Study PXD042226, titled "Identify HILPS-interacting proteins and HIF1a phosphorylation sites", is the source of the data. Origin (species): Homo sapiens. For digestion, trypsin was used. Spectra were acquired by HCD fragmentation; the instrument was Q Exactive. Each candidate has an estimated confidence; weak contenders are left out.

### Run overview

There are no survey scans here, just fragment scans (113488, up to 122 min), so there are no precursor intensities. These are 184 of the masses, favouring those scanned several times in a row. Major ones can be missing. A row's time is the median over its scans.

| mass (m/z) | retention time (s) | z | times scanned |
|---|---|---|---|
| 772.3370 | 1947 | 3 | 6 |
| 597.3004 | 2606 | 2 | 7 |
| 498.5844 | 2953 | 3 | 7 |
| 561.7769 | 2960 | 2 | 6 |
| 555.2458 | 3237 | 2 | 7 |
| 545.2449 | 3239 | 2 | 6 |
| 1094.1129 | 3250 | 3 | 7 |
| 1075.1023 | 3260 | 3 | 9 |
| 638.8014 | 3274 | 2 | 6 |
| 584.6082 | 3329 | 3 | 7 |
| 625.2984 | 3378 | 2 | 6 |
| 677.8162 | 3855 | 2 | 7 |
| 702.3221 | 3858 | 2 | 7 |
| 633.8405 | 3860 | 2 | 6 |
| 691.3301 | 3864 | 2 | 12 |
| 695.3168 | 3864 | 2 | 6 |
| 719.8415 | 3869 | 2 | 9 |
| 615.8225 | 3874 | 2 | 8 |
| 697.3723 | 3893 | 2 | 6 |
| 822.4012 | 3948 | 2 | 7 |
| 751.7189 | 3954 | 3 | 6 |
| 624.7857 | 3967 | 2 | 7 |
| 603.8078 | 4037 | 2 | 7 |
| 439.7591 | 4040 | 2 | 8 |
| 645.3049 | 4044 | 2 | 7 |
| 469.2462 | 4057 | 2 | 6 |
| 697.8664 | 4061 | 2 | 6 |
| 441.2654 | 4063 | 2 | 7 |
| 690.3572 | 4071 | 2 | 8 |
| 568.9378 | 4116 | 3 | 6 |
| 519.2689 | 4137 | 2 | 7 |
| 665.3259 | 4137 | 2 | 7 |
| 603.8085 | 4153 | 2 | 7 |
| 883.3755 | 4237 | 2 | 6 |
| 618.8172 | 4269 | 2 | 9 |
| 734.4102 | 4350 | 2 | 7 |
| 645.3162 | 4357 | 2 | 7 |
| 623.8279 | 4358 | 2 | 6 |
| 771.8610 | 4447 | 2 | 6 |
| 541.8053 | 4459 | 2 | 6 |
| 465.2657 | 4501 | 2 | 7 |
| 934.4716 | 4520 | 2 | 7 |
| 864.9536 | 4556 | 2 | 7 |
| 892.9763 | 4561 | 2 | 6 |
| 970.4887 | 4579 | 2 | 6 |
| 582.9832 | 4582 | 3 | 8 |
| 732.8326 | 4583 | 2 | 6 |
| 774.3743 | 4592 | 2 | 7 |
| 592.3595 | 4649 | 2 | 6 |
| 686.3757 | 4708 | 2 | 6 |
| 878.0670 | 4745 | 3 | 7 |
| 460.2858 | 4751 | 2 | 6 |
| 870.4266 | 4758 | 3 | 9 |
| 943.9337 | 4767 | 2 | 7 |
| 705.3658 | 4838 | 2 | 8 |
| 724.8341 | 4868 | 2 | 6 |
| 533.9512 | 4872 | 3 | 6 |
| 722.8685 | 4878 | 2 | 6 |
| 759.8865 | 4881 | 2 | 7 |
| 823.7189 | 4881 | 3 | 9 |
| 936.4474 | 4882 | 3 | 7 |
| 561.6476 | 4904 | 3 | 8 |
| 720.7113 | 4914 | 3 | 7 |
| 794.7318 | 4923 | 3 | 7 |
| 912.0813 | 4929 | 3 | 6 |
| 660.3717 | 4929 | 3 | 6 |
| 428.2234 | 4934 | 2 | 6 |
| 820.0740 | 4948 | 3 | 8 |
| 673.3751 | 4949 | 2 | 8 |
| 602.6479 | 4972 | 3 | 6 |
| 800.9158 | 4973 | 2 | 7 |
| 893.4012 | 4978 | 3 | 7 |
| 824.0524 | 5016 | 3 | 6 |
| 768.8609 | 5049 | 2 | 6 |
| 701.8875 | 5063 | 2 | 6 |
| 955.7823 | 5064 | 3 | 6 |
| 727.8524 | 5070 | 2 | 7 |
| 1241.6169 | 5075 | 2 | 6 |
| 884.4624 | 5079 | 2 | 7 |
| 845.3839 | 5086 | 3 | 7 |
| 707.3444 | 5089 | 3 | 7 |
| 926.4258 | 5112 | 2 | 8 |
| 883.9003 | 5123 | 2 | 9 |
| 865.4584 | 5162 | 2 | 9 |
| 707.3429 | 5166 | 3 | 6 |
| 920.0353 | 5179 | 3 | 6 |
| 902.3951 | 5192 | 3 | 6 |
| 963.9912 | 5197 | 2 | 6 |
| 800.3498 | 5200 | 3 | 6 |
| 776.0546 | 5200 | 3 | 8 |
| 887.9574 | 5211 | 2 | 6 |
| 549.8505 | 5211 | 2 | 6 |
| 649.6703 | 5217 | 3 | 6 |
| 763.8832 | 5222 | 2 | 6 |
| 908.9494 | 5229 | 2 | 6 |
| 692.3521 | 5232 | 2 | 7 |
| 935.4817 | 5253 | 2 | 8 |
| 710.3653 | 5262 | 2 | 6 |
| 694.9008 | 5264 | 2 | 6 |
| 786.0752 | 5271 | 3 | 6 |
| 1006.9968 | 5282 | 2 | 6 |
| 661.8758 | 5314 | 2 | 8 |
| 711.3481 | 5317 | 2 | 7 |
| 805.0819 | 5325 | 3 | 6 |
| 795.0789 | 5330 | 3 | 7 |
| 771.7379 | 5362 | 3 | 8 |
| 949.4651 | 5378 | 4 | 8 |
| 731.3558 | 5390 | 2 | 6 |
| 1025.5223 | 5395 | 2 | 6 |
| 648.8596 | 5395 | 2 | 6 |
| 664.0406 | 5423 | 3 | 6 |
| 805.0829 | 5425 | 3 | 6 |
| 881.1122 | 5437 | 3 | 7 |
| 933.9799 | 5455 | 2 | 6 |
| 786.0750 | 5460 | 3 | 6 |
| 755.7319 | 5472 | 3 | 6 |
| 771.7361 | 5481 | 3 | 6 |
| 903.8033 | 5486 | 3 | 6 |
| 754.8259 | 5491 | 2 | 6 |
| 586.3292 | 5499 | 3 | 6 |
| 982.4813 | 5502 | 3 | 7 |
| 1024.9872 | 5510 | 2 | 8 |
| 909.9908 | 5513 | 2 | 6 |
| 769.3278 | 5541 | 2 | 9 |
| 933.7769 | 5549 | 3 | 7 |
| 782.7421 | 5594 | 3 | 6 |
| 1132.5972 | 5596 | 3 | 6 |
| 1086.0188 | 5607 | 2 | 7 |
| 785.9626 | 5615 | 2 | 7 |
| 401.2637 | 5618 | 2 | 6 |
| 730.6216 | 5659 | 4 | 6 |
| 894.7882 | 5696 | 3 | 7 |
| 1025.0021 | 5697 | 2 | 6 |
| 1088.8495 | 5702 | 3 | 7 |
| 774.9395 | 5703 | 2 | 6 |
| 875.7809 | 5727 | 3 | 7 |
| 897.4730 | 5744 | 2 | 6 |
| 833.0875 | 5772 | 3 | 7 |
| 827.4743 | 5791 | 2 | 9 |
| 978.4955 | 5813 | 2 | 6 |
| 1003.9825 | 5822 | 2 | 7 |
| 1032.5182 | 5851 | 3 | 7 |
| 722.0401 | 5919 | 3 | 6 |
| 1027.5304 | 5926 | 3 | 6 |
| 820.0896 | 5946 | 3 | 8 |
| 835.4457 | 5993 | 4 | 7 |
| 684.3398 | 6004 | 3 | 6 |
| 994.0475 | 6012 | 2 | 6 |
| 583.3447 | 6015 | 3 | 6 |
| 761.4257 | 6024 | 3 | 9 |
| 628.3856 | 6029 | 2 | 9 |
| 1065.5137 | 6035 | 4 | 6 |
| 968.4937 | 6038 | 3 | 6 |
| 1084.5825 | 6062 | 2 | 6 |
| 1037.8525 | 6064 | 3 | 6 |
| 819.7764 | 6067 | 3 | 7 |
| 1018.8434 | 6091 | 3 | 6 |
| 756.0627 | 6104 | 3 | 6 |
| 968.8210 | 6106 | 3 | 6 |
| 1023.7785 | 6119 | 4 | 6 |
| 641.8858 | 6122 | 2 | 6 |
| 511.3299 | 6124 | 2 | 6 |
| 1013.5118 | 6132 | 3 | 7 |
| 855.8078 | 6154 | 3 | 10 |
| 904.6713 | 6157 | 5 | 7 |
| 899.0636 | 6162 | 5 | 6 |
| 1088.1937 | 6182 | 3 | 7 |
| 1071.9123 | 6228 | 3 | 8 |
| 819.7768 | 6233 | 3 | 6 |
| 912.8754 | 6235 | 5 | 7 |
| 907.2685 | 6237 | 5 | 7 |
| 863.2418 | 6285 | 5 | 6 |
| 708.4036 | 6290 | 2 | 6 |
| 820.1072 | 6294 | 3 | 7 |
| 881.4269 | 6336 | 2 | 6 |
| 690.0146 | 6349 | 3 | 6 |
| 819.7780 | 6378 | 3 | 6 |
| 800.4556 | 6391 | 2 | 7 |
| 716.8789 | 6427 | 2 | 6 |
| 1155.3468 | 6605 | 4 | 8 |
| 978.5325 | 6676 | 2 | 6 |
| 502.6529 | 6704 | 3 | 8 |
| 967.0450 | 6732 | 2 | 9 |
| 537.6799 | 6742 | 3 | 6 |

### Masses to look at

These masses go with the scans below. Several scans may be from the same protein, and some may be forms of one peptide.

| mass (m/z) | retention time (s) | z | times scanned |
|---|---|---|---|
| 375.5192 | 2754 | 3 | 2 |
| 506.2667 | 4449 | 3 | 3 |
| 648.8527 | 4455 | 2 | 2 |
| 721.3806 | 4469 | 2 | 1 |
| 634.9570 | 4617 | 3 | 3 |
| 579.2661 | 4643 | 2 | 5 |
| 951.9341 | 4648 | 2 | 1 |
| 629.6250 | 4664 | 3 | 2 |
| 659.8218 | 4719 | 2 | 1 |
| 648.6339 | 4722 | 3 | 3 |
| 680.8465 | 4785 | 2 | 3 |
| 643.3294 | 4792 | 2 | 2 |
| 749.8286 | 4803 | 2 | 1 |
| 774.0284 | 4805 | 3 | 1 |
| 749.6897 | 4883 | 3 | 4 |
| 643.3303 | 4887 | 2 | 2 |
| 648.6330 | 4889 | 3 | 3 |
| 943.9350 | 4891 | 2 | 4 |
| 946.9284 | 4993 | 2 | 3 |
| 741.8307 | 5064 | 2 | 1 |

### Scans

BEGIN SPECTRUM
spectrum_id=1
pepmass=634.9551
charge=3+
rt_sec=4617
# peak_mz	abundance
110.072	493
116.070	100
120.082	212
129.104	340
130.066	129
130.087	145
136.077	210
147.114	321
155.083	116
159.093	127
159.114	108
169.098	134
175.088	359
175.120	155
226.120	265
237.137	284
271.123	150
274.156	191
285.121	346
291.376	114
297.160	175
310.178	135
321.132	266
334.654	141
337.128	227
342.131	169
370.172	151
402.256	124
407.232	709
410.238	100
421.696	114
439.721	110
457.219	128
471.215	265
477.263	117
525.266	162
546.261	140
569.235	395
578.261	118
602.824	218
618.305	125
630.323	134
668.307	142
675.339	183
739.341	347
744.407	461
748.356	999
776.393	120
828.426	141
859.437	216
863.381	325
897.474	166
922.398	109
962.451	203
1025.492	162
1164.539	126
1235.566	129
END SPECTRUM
Sequence: HM[+15.9949]FHVAW[+15.9949]VDPEDPYK, probability 0.70; else HMFH[+15.9949]VAW[+15.9949]VDPEDPYK, probability 0.10; else H[+15.9949]MFHVAW[+15.9949]VDPEDPYK, probability 0.05
The peaks do not settle the modification site.
Annotated peaks under the best match: 110.072 (immonium H) | 120.082 (immonium F) | 129.104 (y1-H2O) | 130.087 (y1-NH3) | 136.077 (immonium Y) | 147.114 (y1) | 159.093 (immonium W) | 237.137 (int(HV)) | 285.121 (b4++) | 310.178 (y2) | 334.654 (b5++) | 342.131 (int(DPE)) | 370.172 (b6++) | 407.232 (y3) | 471.215 (b7++) | 569.235 (b4) | 578.261 (b9++) | 668.307 (b5) | 675.339 (b6-CH4SO) | 739.341 (b6) | 748.356 (y6) | 863.381 (y7) | 962.451 (y8) | 1164.539 (y9) | 1235.566 (y10)

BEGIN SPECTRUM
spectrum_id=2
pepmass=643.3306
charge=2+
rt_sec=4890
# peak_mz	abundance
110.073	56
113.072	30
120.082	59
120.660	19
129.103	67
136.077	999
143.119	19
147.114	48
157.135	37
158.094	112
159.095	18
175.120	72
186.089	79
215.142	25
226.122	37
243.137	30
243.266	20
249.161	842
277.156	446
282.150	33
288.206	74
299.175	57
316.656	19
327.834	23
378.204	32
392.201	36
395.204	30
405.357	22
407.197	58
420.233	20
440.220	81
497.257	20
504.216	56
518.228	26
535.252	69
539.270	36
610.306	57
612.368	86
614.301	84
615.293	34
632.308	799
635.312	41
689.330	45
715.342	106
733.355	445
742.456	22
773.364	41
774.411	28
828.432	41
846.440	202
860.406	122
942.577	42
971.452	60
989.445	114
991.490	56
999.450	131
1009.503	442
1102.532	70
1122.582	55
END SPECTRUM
Sequence: YLYLTPQD[-18.0106]YK, probability 0.85
Annotated peaks: 129.103 (y1-H2O) | 136.077 (immonium Y) | 147.114 (y1) | 215.142 (int(LT)) | 226.122 (int(PQ)) | 249.161 (a2) | 277.156 (b2) | 316.656 (y5++) | 378.204 (int(YLT)) | 407.197 (y3) | 440.220 (b3) | 518.228 (y4-NH3) | 535.252 (y4) | 614.301 (y5-H2O) | 632.308 (y5) | 715.342 (y6-H2O) | 733.355 (y6) | 828.432 (y7-H2O) | 846.440 (y7) | 991.490 (y8-H2O) | 1009.503 (y8) | 1122.582 (y9)

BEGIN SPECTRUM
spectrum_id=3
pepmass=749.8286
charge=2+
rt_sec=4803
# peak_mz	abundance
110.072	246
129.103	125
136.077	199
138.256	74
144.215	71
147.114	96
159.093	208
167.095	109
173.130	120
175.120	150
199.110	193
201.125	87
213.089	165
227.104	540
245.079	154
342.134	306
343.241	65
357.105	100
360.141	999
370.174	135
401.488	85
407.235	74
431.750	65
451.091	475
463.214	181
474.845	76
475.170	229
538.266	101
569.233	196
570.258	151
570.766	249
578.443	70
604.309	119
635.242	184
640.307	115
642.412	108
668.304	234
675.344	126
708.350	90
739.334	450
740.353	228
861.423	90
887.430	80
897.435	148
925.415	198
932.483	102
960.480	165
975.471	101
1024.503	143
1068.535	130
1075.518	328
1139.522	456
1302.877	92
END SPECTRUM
Sequence: HM[+15.9949]FHVAWVDPED, probability 0.80; else HMFH[+15.9949]VAWVDPED, probability 0.10; else H[+15.9949]MFHVAWVDPED, probability 0.05
The peaks do not settle the modification site.
Annotated peaks under the best match: 110.072 (immonium H) | 159.093 (immonium W) | 199.110 (int(PE-CO)) | 213.089 (int(DP)) | 227.104 (int(PE)) | 245.079 (y2-H2O) | 342.134 (y3-H2O) | 360.141 (y3) | 370.174 (b6++) | 463.214 (b7++) | 475.170 (y4) | 569.233 (b4) | 570.258 (b9++) | 640.307 (a5) | 668.304 (b5) | 675.344 (b6-CH4SO) | 739.334 (b6) | 861.423 (b7-CH4SO) | 925.415 (b7) | 1024.503 (b8) | 1075.518 (b9-CH4SO) | 1139.522 (b9)

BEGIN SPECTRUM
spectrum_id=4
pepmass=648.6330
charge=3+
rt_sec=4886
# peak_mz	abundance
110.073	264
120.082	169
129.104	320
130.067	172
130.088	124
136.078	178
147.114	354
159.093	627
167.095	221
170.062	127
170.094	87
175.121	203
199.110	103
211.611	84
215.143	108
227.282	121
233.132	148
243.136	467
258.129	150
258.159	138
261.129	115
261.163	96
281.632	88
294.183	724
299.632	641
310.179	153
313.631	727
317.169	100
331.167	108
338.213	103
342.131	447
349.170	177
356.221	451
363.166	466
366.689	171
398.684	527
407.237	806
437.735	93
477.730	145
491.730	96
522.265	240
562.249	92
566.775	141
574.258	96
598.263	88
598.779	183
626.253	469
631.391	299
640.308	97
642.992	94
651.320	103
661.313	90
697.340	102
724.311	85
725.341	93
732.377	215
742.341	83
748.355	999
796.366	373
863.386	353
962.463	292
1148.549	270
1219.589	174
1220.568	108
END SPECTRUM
Sequence: H[+57.0215]M[+15.9949]FHVAWVDPEDPYK, probability 0.35; else [+57.0215]-HM[+15.9949]FHVAWVDPEDPYK, probability 0.30
The peaks do not settle the modification site.
Annotated peaks under the best match: 110.073 (immonium H) | 120.082 (immonium F) | 129.104 (y1-H2O) | 130.088 (y1-NH3) | 136.078 (immonium Y) | 147.114 (y1) | 159.093 (immonium W) | 167.095 (a1) | 258.129 (int(AW)) | 310.179 (y2) | 313.631 (b4++) | 342.131 (b2) | 363.166 (b5++) | 398.684 (b6++) | 407.237 (y3) | 491.730 (b7++) | 522.265 (y4) | 598.263 (a4) | 598.779 (b9++) | 626.253 (b4) | 651.320 (y11-NH3++) | 748.355 (y6) | 796.366 (b6) | 863.386 (y7) | 962.463 (y8) | 1148.549 (y9) | 1219.589 (y10)

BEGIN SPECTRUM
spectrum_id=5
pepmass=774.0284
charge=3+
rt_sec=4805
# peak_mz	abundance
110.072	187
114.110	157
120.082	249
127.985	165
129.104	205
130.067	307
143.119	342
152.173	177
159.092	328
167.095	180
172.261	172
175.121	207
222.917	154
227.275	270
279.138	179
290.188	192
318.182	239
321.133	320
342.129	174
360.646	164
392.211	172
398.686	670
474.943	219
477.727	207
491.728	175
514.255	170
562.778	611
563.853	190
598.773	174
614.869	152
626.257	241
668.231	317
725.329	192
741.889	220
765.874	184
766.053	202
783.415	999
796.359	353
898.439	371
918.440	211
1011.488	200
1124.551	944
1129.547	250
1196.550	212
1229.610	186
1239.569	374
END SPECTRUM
Sequence: H[+57.0215]M[+15.9949]FHVAWVDPEDPYKGYR, probability 0.50; else [+57.0215]-HM[+15.9949]FHVAWVDPEDPYKGYR, probability 0.30
The peaks do not settle the modification site.
Annotated peaks under the best match: 110.072 (immonium H) | 120.082 (immonium F) | 159.092 (immonium W) | 167.095 (a1) | 175.121 (y1) | 342.129 (b2) | 392.211 (y6++) | 398.686 (b6++) | 491.728 (b7++) | 514.255 (y8++) | 562.778 (y9++) | 598.773 (b9++) | 626.257 (b4) | 725.329 (b5) | 783.415 (y6) | 796.359 (b6) | 898.439 (y7) | 918.440 (b7-CH4SO) | 1124.551 (y9) | 1196.550 (b9) | 1239.569 (y10)

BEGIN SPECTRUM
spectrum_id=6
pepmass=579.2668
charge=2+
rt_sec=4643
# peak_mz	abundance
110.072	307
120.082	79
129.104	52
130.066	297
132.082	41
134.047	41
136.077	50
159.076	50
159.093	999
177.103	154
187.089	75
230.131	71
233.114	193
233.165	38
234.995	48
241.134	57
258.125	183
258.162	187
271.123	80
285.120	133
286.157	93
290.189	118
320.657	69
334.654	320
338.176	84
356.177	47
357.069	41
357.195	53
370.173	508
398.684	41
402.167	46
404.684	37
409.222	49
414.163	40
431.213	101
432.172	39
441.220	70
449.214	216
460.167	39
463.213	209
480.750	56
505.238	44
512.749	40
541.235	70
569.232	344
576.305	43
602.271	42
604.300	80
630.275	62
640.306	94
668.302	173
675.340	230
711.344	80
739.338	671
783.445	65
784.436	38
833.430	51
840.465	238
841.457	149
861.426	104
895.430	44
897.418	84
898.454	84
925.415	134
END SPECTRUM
Sequence: HM[+15.9949]FHVAWVD, probability 0.95; else H[+15.9949]MFHVAWVD, probability 0.05
The peaks do not settle the modification site.
Annotated peaks under the best match: 110.072 (immonium H) | 120.082 (immonium F) | 134.047 (y1) | 159.093 (immonium W) | 230.131 (int(AW-CO)) | 233.114 (y2) | 258.125 (int(AW)) | 258.162 (int(WV-CO)) | 285.120 (b4++) | 286.157 (int(WV)) | 334.654 (b5++) | 357.195 (int(VAW)) | 370.173 (b6++) | 414.163 (b3-H2O) | 432.172 (b3) | 463.213 (b7++) | 512.749 (b8++) | 541.235 (a4) | 569.232 (b4) | 604.300 (b5-CH4SO) | 640.306 (a5) | 668.302 (b5) | 675.340 (b6-CH4SO) | 711.344 (a6) | 739.338 (b6) | 861.426 (b7-CH4SO) | 897.418 (a7) | 925.415 (b7)

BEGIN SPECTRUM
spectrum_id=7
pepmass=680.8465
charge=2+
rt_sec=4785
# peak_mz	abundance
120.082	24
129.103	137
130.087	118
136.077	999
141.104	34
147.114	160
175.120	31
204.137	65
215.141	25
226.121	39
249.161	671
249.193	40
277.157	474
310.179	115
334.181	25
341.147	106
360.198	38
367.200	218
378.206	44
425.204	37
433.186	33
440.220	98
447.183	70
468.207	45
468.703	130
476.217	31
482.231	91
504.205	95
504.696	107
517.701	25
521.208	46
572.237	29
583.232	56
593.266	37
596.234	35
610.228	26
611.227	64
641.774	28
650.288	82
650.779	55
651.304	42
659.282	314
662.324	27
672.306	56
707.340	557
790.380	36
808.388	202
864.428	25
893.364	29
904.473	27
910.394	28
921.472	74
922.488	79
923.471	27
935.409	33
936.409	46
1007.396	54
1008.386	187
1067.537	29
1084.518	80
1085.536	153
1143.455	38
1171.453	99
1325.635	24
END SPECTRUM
Relative to scan 2, this peptide measures about 75.03 Da heavier. Shared peaks include scan 2's b2, b3 and y1. Shifted by that mass: scan 2's y3 to 482.231, y5 to 707.340, y6 to 808.388, y7 to 921.472.
Sequence: YLYLTPQD[+57.0215]YK, probability 0.65
Annotated peaks: 129.103 (y1-H2O) | 130.087 (y1-NH3) | 136.077 (immonium Y) | 147.114 (y1) | 215.141 (int(LT)) | 226.121 (int(PQ)) | 249.161 (a2) | 277.157 (b2) | 310.179 (y2) | 378.206 (int(YLT)) | 440.220 (b3) | 482.231 (y3) | 707.340 (y5) | 790.380 (y6-H2O) | 808.388 (y6) | 921.472 (y7)

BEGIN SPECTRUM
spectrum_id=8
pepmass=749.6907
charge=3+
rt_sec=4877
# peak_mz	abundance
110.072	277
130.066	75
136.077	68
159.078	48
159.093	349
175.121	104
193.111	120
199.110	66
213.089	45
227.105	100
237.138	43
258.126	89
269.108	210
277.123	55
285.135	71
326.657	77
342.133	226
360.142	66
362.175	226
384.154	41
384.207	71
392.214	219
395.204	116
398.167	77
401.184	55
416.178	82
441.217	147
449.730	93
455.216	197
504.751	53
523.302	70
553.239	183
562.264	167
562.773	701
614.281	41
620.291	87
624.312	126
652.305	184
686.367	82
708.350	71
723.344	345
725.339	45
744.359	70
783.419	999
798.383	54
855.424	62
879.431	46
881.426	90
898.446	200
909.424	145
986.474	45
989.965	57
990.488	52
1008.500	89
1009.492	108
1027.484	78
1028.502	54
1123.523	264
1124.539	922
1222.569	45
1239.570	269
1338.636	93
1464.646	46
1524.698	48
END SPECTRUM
Sequence: HMFHVAWVDPEDPYKGYR, probability 0.99
Annotated peaks: 110.072 (immonium H) | 136.077 (immonium Y) | 159.093 (immonium W) | 175.121 (y1) | 199.110 (int(PE-CO)) | 213.089 (int(DP)) | 227.105 (int(PE)) | 237.138 (int(HV)) | 258.126 (int(AW)) | 269.108 (b2) | 277.123 (b4++) | 285.135 (int(FH)) | 326.657 (b5++) | 342.133 (int(DPE)) | 362.175 (b6++) | 384.207 (int(FHV)) | 392.214 (y6++) | 395.204 (y3) | 398.167 (b3-H2O) | 401.184 (int(WVD)) | 416.178 (b3) | 441.217 (y7-NH3++) | 449.730 (y7++) | 455.216 (b7++) | 504.751 (b8++) | 523.302 (y4) | 553.239 (b4) | 562.264 (b9++) | 562.773 (y9++) | 620.291 (y10++) | 624.312 (a5) | 652.305 (b5) | 686.367 (y5) | 723.344 (b6) | 783.419 (y6) | 798.383 (y13++) | 881.426 (y7-NH3) | 898.446 (y7) | 909.424 (b7) | 990.488 (b8-H2O) | 1008.500 (b8) | 1009.492 (y8-H2O) | 1027.484 (y8) | 1123.523 (b9) | 1124.539 (y9) | 1239.570 (y10) | 1338.636 (y11) | 1464.646 (b12)

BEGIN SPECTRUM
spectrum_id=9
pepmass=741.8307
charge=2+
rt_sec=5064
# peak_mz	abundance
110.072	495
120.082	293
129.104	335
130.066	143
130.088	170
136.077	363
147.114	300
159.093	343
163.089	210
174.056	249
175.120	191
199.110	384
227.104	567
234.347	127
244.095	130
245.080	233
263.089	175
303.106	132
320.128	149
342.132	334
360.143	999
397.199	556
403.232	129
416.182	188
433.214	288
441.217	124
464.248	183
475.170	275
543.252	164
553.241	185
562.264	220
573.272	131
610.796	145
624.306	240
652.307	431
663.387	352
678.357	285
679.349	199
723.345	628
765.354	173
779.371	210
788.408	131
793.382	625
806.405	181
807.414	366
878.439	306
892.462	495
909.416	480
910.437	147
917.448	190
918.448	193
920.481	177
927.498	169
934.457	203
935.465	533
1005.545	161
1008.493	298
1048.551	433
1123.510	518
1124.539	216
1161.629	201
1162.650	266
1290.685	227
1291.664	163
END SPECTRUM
Relative to scan 8, the neutral mass is about 764.40 Da lighter. Shared peaks include scan 8's b3, b4, b5, b6, b7, b8, b9 and b9++. Shifted by that mass: scan 8's y9 to 360.143 (y3 here), y10 to 475.170 (y4 here).
Sequence: HMFHVAWVDPED, probability 0.99
Annotated peaks: 110.072 (immonium H) | 120.082 (immonium F) | 159.093 (immonium W) | 245.080 (y2-H2O) | 263.089 (y2) | 342.132 (y3-H2O) | 360.143 (y3) | 416.182 (b3) | 475.170 (y4) | 553.241 (b4) | 562.264 (b9++) | 610.796 (b10++) | 652.307 (b5) | 723.345 (b6) | 909.416 (b7) | 1008.493 (b8) | 1123.510 (b9)

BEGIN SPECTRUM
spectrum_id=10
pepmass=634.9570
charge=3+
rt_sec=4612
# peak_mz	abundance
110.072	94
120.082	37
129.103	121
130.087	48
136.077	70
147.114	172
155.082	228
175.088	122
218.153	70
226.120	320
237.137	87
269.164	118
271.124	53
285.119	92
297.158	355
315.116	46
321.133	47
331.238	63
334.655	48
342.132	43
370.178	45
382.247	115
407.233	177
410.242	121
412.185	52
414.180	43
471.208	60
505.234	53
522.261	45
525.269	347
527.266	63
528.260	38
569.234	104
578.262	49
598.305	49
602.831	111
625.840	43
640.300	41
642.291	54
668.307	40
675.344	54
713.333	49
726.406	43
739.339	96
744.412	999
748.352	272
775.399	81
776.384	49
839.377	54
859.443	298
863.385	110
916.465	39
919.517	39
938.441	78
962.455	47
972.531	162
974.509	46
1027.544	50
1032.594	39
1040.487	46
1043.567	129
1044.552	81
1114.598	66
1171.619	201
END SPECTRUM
Against scan 6, this peptide measures about 745.33 Da heavier. Shared peaks include scan 6's b4, b4++, b5, b5++, b6 and b6++.
Sequence: HM[+15.9949]FHVAW[+15.9949]VDPEDPYK, probability 0.75; else HMFH[+15.9949]VAW[+15.9949]VDPEDPYK, probability 0.10; else H[+15.9949]MFHVAW[+15.9949]VDPEDPYK, probability 0.05
The peaks do not settle the modification site.
Annotated peaks under the best match: 110.072 (immonium H) | 120.082 (immonium F) | 129.103 (y1-H2O) | 130.087 (y1-NH3) | 136.077 (immonium Y) | 147.114 (y1) | 285.119 (b4++) | 334.655 (b5++) | 342.132 (int(DPE)) | 370.178 (b6++) | 407.233 (y3) | 471.208 (b7++) | 505.234 (y4-NH3) | 522.261 (y4) | 569.234 (b4) | 578.262 (b9++) | 668.307 (b5) | 675.344 (b6-CH4SO) | 739.339 (b6) | 748.352 (y6) | 863.385 (y7) | 962.455 (y8) | 1040.487 (b8)

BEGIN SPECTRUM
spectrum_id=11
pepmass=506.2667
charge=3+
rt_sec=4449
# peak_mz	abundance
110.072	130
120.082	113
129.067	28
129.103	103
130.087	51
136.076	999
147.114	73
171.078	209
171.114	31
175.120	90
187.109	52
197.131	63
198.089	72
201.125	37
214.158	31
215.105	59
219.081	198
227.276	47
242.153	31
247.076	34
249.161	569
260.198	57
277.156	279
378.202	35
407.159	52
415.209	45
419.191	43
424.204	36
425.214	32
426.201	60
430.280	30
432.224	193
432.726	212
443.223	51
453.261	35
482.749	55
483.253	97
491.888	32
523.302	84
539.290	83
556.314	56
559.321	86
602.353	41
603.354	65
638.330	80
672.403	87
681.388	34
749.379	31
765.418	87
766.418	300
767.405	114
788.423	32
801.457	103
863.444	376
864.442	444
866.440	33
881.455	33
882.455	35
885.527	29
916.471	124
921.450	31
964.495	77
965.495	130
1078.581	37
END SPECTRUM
Against scan 2, this peptide measures about 231.13 Da heavier. The peaks in common include that scan's b2. Shifted by that mass, divided by the ion's charge: that scan's y3 to 638.330 (y4 here), y5 to 863.444 (y6 here), y5++ to 432.224 (y6++ here), y6 to 964.495 (y7 here).
Sequence: YLYLTPQDYK[+57.0215]R, probability 0.70
Annotated peaks: 136.076 (immonium Y) | 175.120 (y1) | 249.161 (a2) | 277.156 (b2) | 378.202 (int(YLT)) | 407.159 (int(QDY)) | 432.224 (y6++) | 432.726 (y6++ isotope) | 482.749 (y7++) | 523.302 (y3) | 539.290 (y8++) | 638.330 (y4) | 863.444 (y6) | 964.495 (y7)

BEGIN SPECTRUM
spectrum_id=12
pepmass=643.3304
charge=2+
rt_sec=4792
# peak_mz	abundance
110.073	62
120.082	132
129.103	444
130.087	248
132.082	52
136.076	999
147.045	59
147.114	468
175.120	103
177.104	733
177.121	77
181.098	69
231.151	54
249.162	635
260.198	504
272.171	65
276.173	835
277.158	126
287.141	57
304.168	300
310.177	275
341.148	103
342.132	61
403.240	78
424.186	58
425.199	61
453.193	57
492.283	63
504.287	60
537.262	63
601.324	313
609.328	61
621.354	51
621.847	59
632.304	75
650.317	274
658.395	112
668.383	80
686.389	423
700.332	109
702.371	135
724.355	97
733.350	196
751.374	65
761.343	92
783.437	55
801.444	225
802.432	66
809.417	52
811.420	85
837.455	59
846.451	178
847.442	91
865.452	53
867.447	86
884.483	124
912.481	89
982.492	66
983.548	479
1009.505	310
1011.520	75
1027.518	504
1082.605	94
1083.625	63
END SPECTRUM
Same precursor as scan 2, but 2 min earlier. A modification may sit on another residue here, which would move the fragments between the two sites. Recurring here: that scan's b2, y1, y6, y7 and y8.
Sequence: YLYLT[-18.0106]PQDYK, probability 0.85
Annotated peaks: 129.103 (y1-H2O) | 130.087 (y1-NH3) | 136.076 (immonium Y) | 147.114 (y1) | 249.162 (a2) | 277.158 (b2) | 310.177 (y2) | 341.148 (int(PQD)) | 424.186 (int(T[-18.0106]PQD)) | 425.199 (y3) | 632.304 (y5-H2O) | 650.317 (y5) | 733.350 (y6) | 846.451 (y7) | 1009.505 (y8)

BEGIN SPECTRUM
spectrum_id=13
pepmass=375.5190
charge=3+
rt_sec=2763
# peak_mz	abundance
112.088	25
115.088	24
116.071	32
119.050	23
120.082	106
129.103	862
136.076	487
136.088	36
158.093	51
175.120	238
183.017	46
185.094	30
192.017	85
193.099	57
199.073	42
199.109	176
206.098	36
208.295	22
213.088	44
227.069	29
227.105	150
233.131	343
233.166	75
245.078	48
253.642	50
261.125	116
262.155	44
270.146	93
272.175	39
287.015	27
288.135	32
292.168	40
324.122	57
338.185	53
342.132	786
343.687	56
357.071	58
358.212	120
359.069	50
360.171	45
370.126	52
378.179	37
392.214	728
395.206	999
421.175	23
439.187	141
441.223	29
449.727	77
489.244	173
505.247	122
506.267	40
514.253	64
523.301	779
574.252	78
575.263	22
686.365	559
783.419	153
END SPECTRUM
Compared with scan 8, this peptide measures about 1122.52 Da lighter. Recurring here: scan 8's y1, y3, y4, y5, y6, y6++ and y7++. Shifted by that mass: that scan's b12 to 342.132 (b3 here).
Sequence: PEDPYKGYR, probability 0.99
Annotated peaks: 112.088 (immonium R-NH3) | 136.076 (immonium Y) | 158.093 (y1-NH3) | 175.120 (y1) | 185.094 (int(DP-CO)) | 199.109 (a2) | 213.088 (int(DP)) | 227.069 (int(ED-H2O)) | 227.105 (b2) | 233.131 (int(PY-CO)) | 245.078 (int(ED)) | 253.642 (y4-NH3++) | 261.125 (int(PY)) | 262.155 (y4++) | 292.168 (int(YK)) | 324.122 (b3-H2O) | 338.185 (y2) | 342.132 (b3) | 343.687 (y5++) | 378.179 (y3-NH3) | 392.214 (y6++) | 395.206 (y3) | 421.175 (b4-H2O) | 439.187 (b4) | 449.727 (y7++) | 505.247 (y8-H2O++) | 514.253 (y8++) | 523.301 (y4) | 686.365 (y5) | 783.419 (y6)

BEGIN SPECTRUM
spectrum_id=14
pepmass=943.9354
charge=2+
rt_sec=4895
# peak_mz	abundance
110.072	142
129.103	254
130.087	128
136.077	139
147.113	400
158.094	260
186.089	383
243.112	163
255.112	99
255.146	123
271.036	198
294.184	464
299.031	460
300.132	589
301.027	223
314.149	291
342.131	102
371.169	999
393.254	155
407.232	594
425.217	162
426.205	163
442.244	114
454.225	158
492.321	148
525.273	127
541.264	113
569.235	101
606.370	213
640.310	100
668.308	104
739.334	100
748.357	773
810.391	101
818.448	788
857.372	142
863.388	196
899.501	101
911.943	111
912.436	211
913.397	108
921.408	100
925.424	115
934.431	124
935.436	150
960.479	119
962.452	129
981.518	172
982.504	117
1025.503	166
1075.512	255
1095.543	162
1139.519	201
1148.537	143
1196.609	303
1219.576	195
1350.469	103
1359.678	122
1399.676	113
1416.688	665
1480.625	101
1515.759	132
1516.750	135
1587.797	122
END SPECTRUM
Relative to scan 6, this peptide measures about 729.34 Da heavier. The peaks in common include scan 6's b4, b5, b6 and b7. Moved by the same mass: scan 6's y1 to 863.388 (y7 here), y2 to 962.452 (y8 here).
Sequence: HM[+15.9949]FHVAWVDPEDPYK, probability 0.99
Annotated peaks: 110.072 (immonium H) | 129.103 (y1-H2O) | 130.087 (y1-NH3) | 136.077 (immonium Y) | 147.113 (y1) | 342.131 (int(DPE)) | 407.232 (y3) | 569.235 (b4) | 640.310 (a5) | 668.308 (b5) | 739.334 (b6) | 748.357 (y6) | 863.388 (y7) | 911.943 (parent-CH4SO++) | 925.424 (b7) | 935.436 (parent-NH3++) | 962.452 (y8) | 1139.519 (b9) | 1148.537 (y9) | 1219.576 (y10) | 1480.625 (b12)

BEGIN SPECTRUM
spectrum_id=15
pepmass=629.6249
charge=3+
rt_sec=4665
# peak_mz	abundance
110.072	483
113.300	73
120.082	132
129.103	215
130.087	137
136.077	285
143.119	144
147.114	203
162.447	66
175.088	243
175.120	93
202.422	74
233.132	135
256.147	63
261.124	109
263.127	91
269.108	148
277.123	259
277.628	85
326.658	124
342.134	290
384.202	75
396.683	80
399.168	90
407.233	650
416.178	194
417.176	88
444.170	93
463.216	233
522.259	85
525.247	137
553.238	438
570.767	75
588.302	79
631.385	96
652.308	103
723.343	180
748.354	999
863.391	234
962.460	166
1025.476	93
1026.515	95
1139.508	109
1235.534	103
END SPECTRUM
The same neutral mass as scan 14, at another charge, but 4 min earlier. A modification may sit on another residue here, which would move the fragments between the two sites. Recurring here: that scan's b9, y1, y3, y6, y7 and y8.
Sequence: HMFHVAW[+15.9949]VDPEDPYK, probability 0.90
Annotated peaks: 110.072 (immonium H) | 120.082 (immonium F) | 129.103 (y1-H2O) | 130.087 (y1-NH3) | 136.077 (immonium Y) | 147.114 (y1) | 233.132 (int(PY-CO)) | 261.124 (int(PY)) | 269.108 (b2) | 277.123 (b4++) | 326.658 (b5++) | 342.134 (int(DPE)) | 407.233 (y3) | 416.178 (b3) | 463.216 (b7++) | 522.259 (y4) | 553.238 (b4) | 652.308 (b5) | 723.343 (b6) | 748.354 (y6) | 863.391 (y7) | 962.460 (y8) | 1139.508 (b9)

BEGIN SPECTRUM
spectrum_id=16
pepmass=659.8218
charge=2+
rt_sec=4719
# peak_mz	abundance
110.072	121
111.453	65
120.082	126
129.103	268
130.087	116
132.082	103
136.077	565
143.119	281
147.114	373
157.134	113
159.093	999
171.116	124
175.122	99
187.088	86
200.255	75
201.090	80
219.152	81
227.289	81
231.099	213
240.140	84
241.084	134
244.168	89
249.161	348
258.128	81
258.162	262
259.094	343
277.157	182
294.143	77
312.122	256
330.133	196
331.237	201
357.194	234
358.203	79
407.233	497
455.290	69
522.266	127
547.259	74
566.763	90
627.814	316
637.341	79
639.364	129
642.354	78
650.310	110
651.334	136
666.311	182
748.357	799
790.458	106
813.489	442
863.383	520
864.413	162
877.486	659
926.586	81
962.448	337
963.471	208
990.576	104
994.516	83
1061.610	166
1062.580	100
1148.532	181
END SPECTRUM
Compared with scan 15, this peptide measures about 568.22 Da lighter. Shared peaks include scan 15's y1, y3, y6, y7 and y8.
Sequence: VAWVDPEDPYK, probability 0.99
Annotated peaks: 129.103 (y1-H2O) | 130.087 (y1-NH3) | 136.077 (immonium Y) | 143.119 (a2) | 147.114 (y1) | 159.093 (immonium W) | 171.116 (b2) | 357.194 (b3) | 407.233 (y3) | 748.357 (y6) | 863.383 (y7) | 962.448 (y8) | 1148.532 (y9)

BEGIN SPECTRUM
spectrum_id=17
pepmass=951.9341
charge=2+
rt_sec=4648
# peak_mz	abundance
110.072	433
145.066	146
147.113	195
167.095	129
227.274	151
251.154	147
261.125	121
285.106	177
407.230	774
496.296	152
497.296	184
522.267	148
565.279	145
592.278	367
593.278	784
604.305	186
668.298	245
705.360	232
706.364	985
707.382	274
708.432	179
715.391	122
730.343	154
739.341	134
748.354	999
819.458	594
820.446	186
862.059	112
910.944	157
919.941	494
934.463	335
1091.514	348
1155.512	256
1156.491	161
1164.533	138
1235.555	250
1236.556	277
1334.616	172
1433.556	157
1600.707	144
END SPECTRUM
Compared with scan 14, this peptide measures about 16.00 Da heavier. Recurring here: scan 14's b5, b6, y1, y3 and y6. Shifted by that mass: that scan's b9 to 1155.512, y9 to 1164.533, y10 to 1235.555.
Sequence: HM[+15.9949]FHVAW[+15.9949]VDPEDPYK, probability 0.65; else H[+15.9949]MFHVAW[+15.9949]VDPEDPYK, probability 0.05
The peaks do not settle the modification site.
Annotated peaks under the best match: 110.072 (immonium H) | 147.113 (y1) | 285.106 (b2) | 407.230 (y3) | 604.305 (b5-CH4SO) | 668.298 (b5) | 730.343 (y6-H2O) | 739.341 (b6) | 748.354 (y6) | 1091.514 (b9-CH4SO) | 1155.512 (b9) | 1164.533 (y9) | 1235.555 (y10) | 1236.556 (y10 isotope) | 1334.616 (y11)

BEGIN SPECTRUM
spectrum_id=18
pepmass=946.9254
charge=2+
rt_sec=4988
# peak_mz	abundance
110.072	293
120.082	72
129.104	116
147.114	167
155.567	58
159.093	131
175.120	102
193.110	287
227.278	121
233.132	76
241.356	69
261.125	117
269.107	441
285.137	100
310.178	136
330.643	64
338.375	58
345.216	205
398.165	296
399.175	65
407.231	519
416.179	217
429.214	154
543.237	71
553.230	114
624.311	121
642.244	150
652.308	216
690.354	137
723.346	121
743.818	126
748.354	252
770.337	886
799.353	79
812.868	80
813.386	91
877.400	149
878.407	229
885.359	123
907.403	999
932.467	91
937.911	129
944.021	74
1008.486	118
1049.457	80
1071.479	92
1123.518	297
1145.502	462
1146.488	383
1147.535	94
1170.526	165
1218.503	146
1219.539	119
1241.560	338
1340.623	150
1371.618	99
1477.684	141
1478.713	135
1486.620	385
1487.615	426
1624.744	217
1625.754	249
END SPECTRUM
Against scan 14, the neutral mass is about 5.98 Da heavier. The peaks in common include that scan's y1 and y3. Shifted by that mass: scan 14's b12 to 1486.620.
Sequence: HMFHVAWVDPEDPYK, carrying a sodium ion in place of a proton (+21.982 Da) at an undetermined site, probability 0.90
Annotated peaks: 110.072 (immonium H) | 120.082 (immonium F) | 129.104 (y1-H2O) | 147.114 (y1) | 159.093 (immonium W) | 233.132 (int(PY-CO)) | 261.125 (int(PY)) | 269.107 (b2) | 285.137 (int(FH)) | 310.178 (y2) | 398.165 (b3-H2O) | 407.231 (y3) | 416.179 (b3) | 553.230 (b4) | 624.311 (a5) | 652.308 (b5) | 723.346 (b6) | 743.818 (b12++) | 770.337 (y6) | 812.868 (y13++) | 878.407 (y14++) | 885.359 (y7) | 937.911 (parent-H2O++) | 1008.486 (b8) | 1123.518 (b9) | 1170.526 (y9) | 1241.560 (y10) | 1340.623 (y11) | 1371.618 (b11) | 1477.684 (y12) | 1486.620 (b12) | 1487.615 (b12 isotope) | 1624.744 (y13) | 1625.754 (y13 isotope)

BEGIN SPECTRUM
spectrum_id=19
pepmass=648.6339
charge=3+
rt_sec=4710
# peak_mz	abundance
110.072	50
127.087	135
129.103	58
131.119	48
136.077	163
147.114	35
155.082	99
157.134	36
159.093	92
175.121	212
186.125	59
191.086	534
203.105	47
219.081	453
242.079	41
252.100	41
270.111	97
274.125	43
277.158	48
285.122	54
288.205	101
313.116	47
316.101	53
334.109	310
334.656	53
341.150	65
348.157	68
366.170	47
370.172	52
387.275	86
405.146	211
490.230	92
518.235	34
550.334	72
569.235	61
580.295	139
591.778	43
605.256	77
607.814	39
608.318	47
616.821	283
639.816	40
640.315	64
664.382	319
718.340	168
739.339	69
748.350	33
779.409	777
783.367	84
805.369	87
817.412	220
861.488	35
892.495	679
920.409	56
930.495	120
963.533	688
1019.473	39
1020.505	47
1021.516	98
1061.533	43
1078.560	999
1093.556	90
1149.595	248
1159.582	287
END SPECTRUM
Sequence: HM[+15.9949]FHVAWVDPE[+57.0215]DPYK, probability 0.15; else HM[+15.9949]FHVAWVDPED[+57.0215]PYK, probability 0.10; else HM[+15.9949]FHVAWVD[+57.0215]PEDPYK, probability 0.05
The peaks do not settle the modification site.
Annotated peaks under the best match: 110.072 (immonium H) | 129.103 (y1-H2O) | 136.077 (immonium Y) | 147.114 (y1) | 159.093 (immonium W) | 285.122 (b4++) | 334.656 (b5++) | 370.172 (b6++) | 569.235 (b4) | 739.339 (b6) | 748.350 (y12-NH3++) | 805.369 (y6) | 920.409 (y7) | 1019.473 (y8)

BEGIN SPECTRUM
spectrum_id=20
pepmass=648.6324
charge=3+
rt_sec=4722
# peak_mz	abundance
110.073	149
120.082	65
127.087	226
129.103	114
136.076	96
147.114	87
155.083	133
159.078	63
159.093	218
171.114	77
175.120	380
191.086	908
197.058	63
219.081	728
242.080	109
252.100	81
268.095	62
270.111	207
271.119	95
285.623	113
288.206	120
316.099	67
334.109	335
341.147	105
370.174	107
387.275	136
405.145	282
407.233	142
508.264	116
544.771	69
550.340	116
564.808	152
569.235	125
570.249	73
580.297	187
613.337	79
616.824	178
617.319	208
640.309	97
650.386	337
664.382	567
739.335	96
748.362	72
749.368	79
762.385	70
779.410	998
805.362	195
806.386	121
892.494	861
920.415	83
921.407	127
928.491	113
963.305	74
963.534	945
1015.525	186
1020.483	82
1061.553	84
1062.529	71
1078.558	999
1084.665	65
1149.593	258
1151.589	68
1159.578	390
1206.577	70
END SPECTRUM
Sequence: unknown

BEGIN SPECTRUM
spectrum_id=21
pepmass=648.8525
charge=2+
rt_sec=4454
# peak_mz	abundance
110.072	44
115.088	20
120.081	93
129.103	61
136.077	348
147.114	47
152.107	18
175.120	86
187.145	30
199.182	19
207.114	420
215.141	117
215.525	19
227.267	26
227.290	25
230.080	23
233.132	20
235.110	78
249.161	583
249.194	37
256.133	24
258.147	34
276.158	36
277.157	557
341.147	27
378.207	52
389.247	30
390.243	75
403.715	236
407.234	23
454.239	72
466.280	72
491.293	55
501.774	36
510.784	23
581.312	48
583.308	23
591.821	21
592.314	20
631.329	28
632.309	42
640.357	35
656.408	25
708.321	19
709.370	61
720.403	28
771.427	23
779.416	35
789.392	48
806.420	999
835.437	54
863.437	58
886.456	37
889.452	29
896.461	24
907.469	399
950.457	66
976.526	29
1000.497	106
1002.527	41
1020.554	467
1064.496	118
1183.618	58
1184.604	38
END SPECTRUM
Sequence: LYLTPQDYKR, probability 0.99
Annotated peaks: 136.077 (immonium Y) | 175.120 (y1) | 187.145 (int(LT-CO)) | 215.141 (int(LT)) | 249.161 (a2) | 277.157 (b2) | 341.147 (int(PQD)) | 378.207 (int(YLT)) | 390.243 (b3) | 403.715 (y6++) | 454.239 (y7++) | 466.280 (y3) | 491.293 (b4) | 501.774 (y8-H2O++) | 510.784 (y8++) | 581.312 (y4) | 583.308 (y9-H2O++) | 592.314 (y9++) | 632.309 (int(PQDYK)) | 709.370 (y5) | 789.392 (y6-NH3) | 806.420 (y6) | 889.452 (y7-H2O) | 907.469 (y7) | 1020.554 (y8) | 1183.618 (y9)

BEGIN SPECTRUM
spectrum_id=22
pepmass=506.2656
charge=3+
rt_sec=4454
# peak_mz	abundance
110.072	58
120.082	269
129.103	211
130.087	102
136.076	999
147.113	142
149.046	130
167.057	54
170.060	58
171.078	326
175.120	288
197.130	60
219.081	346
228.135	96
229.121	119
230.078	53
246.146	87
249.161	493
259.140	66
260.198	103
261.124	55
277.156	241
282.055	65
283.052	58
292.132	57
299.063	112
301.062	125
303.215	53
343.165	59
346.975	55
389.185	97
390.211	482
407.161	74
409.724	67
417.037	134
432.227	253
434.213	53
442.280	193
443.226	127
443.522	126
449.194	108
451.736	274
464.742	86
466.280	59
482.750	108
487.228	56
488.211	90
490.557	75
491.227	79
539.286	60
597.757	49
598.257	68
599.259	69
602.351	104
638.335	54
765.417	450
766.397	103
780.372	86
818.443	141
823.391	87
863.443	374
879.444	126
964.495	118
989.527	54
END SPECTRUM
Compared with scan 2, the neutral mass is about 231.13 Da heavier. The peaks in common include scan 2's b2. Shifted by that mass, divided by the ion's charge: that scan's y3 to 638.335 (y4 here), y4 to 766.397 (y5 here), y5 to 863.443 (y6 here), y5++ to 432.227 (y6++ here), y6 to 964.495 (y7 here).
Sequence: YLYLTPQD[+57.0215]YKR, probability 0.90
Annotated peaks: 136.076 (immonium Y) | 175.120 (y1) | 249.161 (a2) | 259.140 (b2-H2O) | 277.156 (b2) | 303.215 (y2) | 432.227 (y6++) | 466.280 (y3) | 482.750 (y7++) | 539.286 (y8++) | 638.335 (y4) | 766.397 (y5) | 863.443 (y6) | 964.495 (y7)

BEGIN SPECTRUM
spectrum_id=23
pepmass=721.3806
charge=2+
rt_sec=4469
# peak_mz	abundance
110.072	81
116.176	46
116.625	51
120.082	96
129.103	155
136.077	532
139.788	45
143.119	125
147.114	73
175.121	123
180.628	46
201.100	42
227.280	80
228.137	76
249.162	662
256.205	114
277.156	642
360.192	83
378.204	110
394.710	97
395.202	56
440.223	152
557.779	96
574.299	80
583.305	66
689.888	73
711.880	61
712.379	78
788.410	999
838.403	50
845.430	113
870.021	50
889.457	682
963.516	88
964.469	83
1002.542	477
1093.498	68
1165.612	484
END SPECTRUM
Relative to scan 22, the neutral mass is about 75.03 Da lighter. The peaks in common include that scan's b2 and y1. Shifted by that mass, divided by the ion's charge: scan 22's y6 to 788.410, y6++ to 394.710, y7 to 889.457.
Sequence: YLYLTPQD[-18.0106]YKR, probability 0.80
Annotated peaks: 136.077 (immonium Y) | 175.121 (y1) | 249.162 (a2) | 277.156 (b2) | 360.192 (int(YLT-H2O)) | 378.204 (int(YLT)) | 394.710 (y6++) | 440.223 (b3) | 574.299 (y9-H2O++) | 583.305 (y9++) | 712.379 (parent-H2O++) | 788.410 (y6) | 889.457 (y7) | 1002.542 (y8) | 1165.612 (y9)

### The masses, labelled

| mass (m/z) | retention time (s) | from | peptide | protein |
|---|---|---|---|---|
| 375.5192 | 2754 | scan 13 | PEDPYKGYR | ACACA |
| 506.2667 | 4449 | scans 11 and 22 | YLYLTPQD[+57.0215]YKR | ACACA |
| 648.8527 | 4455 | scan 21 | LYLTPQDYKR | ACACA |
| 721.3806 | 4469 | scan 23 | YLYLTPQD[-18.0106]YKR (uncertain) | ACACA, if the peptide is right |
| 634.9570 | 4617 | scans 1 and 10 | HM[+15.9949]FHVAW[+15.9949]VDPEDPYK (site uncertain) | ACACA |
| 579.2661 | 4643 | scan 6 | HM[+15.9949]FHVAWVD (site uncertain) | ACACA (or a close relative) |
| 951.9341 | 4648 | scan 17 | HM[+15.9949]FHVAW[+15.9949]VDPEDPYK (uncertain) | ACACA, if the peptide is right |
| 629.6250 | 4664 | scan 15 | HMFHVAW[+15.9949]VDPEDPYK | ACACA |
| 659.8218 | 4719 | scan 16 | VAWVDPEDPYK | ACACA |
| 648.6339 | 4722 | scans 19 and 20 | HM[+15.9949]FHVAWVDPE[+57.0215]DPYK (only a guess) | ACACA, if the peptide is right |
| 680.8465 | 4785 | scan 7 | YLYLTPQD[+57.0215]YK (uncertain) | ACACA, if the peptide is right |
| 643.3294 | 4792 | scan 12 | YLYLT[-18.0106]PQDYK | ACACA |
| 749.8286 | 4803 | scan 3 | HM[+15.9949]FHVAWVDPED (site uncertain) | ACACA (or a close relative) |
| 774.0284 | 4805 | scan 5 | H[+57.0215]M[+15.9949]FHVAWVDPEDPYKGYR (only a guess) | ACACA, if the peptide is right |
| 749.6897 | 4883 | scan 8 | HMFHVAWVDPEDPYKGYR | ACACA |
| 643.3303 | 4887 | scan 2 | YLYLTPQD[-18.0106]YK | ACACA |
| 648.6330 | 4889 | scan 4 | H[+57.0215]M[+15.9949]FHVAWVDPEDPYK (only a guess) | ACACA, if the peptide is right |
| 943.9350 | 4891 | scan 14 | HM[+15.9949]FHVAWVDPEDPYK | ACACA |
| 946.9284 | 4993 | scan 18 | HMFHVAWVDPEDPYK + a sodium ion in place of a proton (+21.982 Da) (site open) | ACACA |
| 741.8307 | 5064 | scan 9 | HMFHVAWVDPED | ACACA (or a close relative) |

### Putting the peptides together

- Scans 1, 2, 3, 6, 8, 9, 10, 12, 13, 14, 15, 16, 18, 21 and 22: 9 peptides of Acetyl-CoA carboxylase 1 (ACACA, Q13085). These scans cover residues 1732-1760 of its 2346 residues. 2 of the peptides could also come from a close relative. Scans 4, 5, 7, 11, 17, 19 and 23 may belong here too.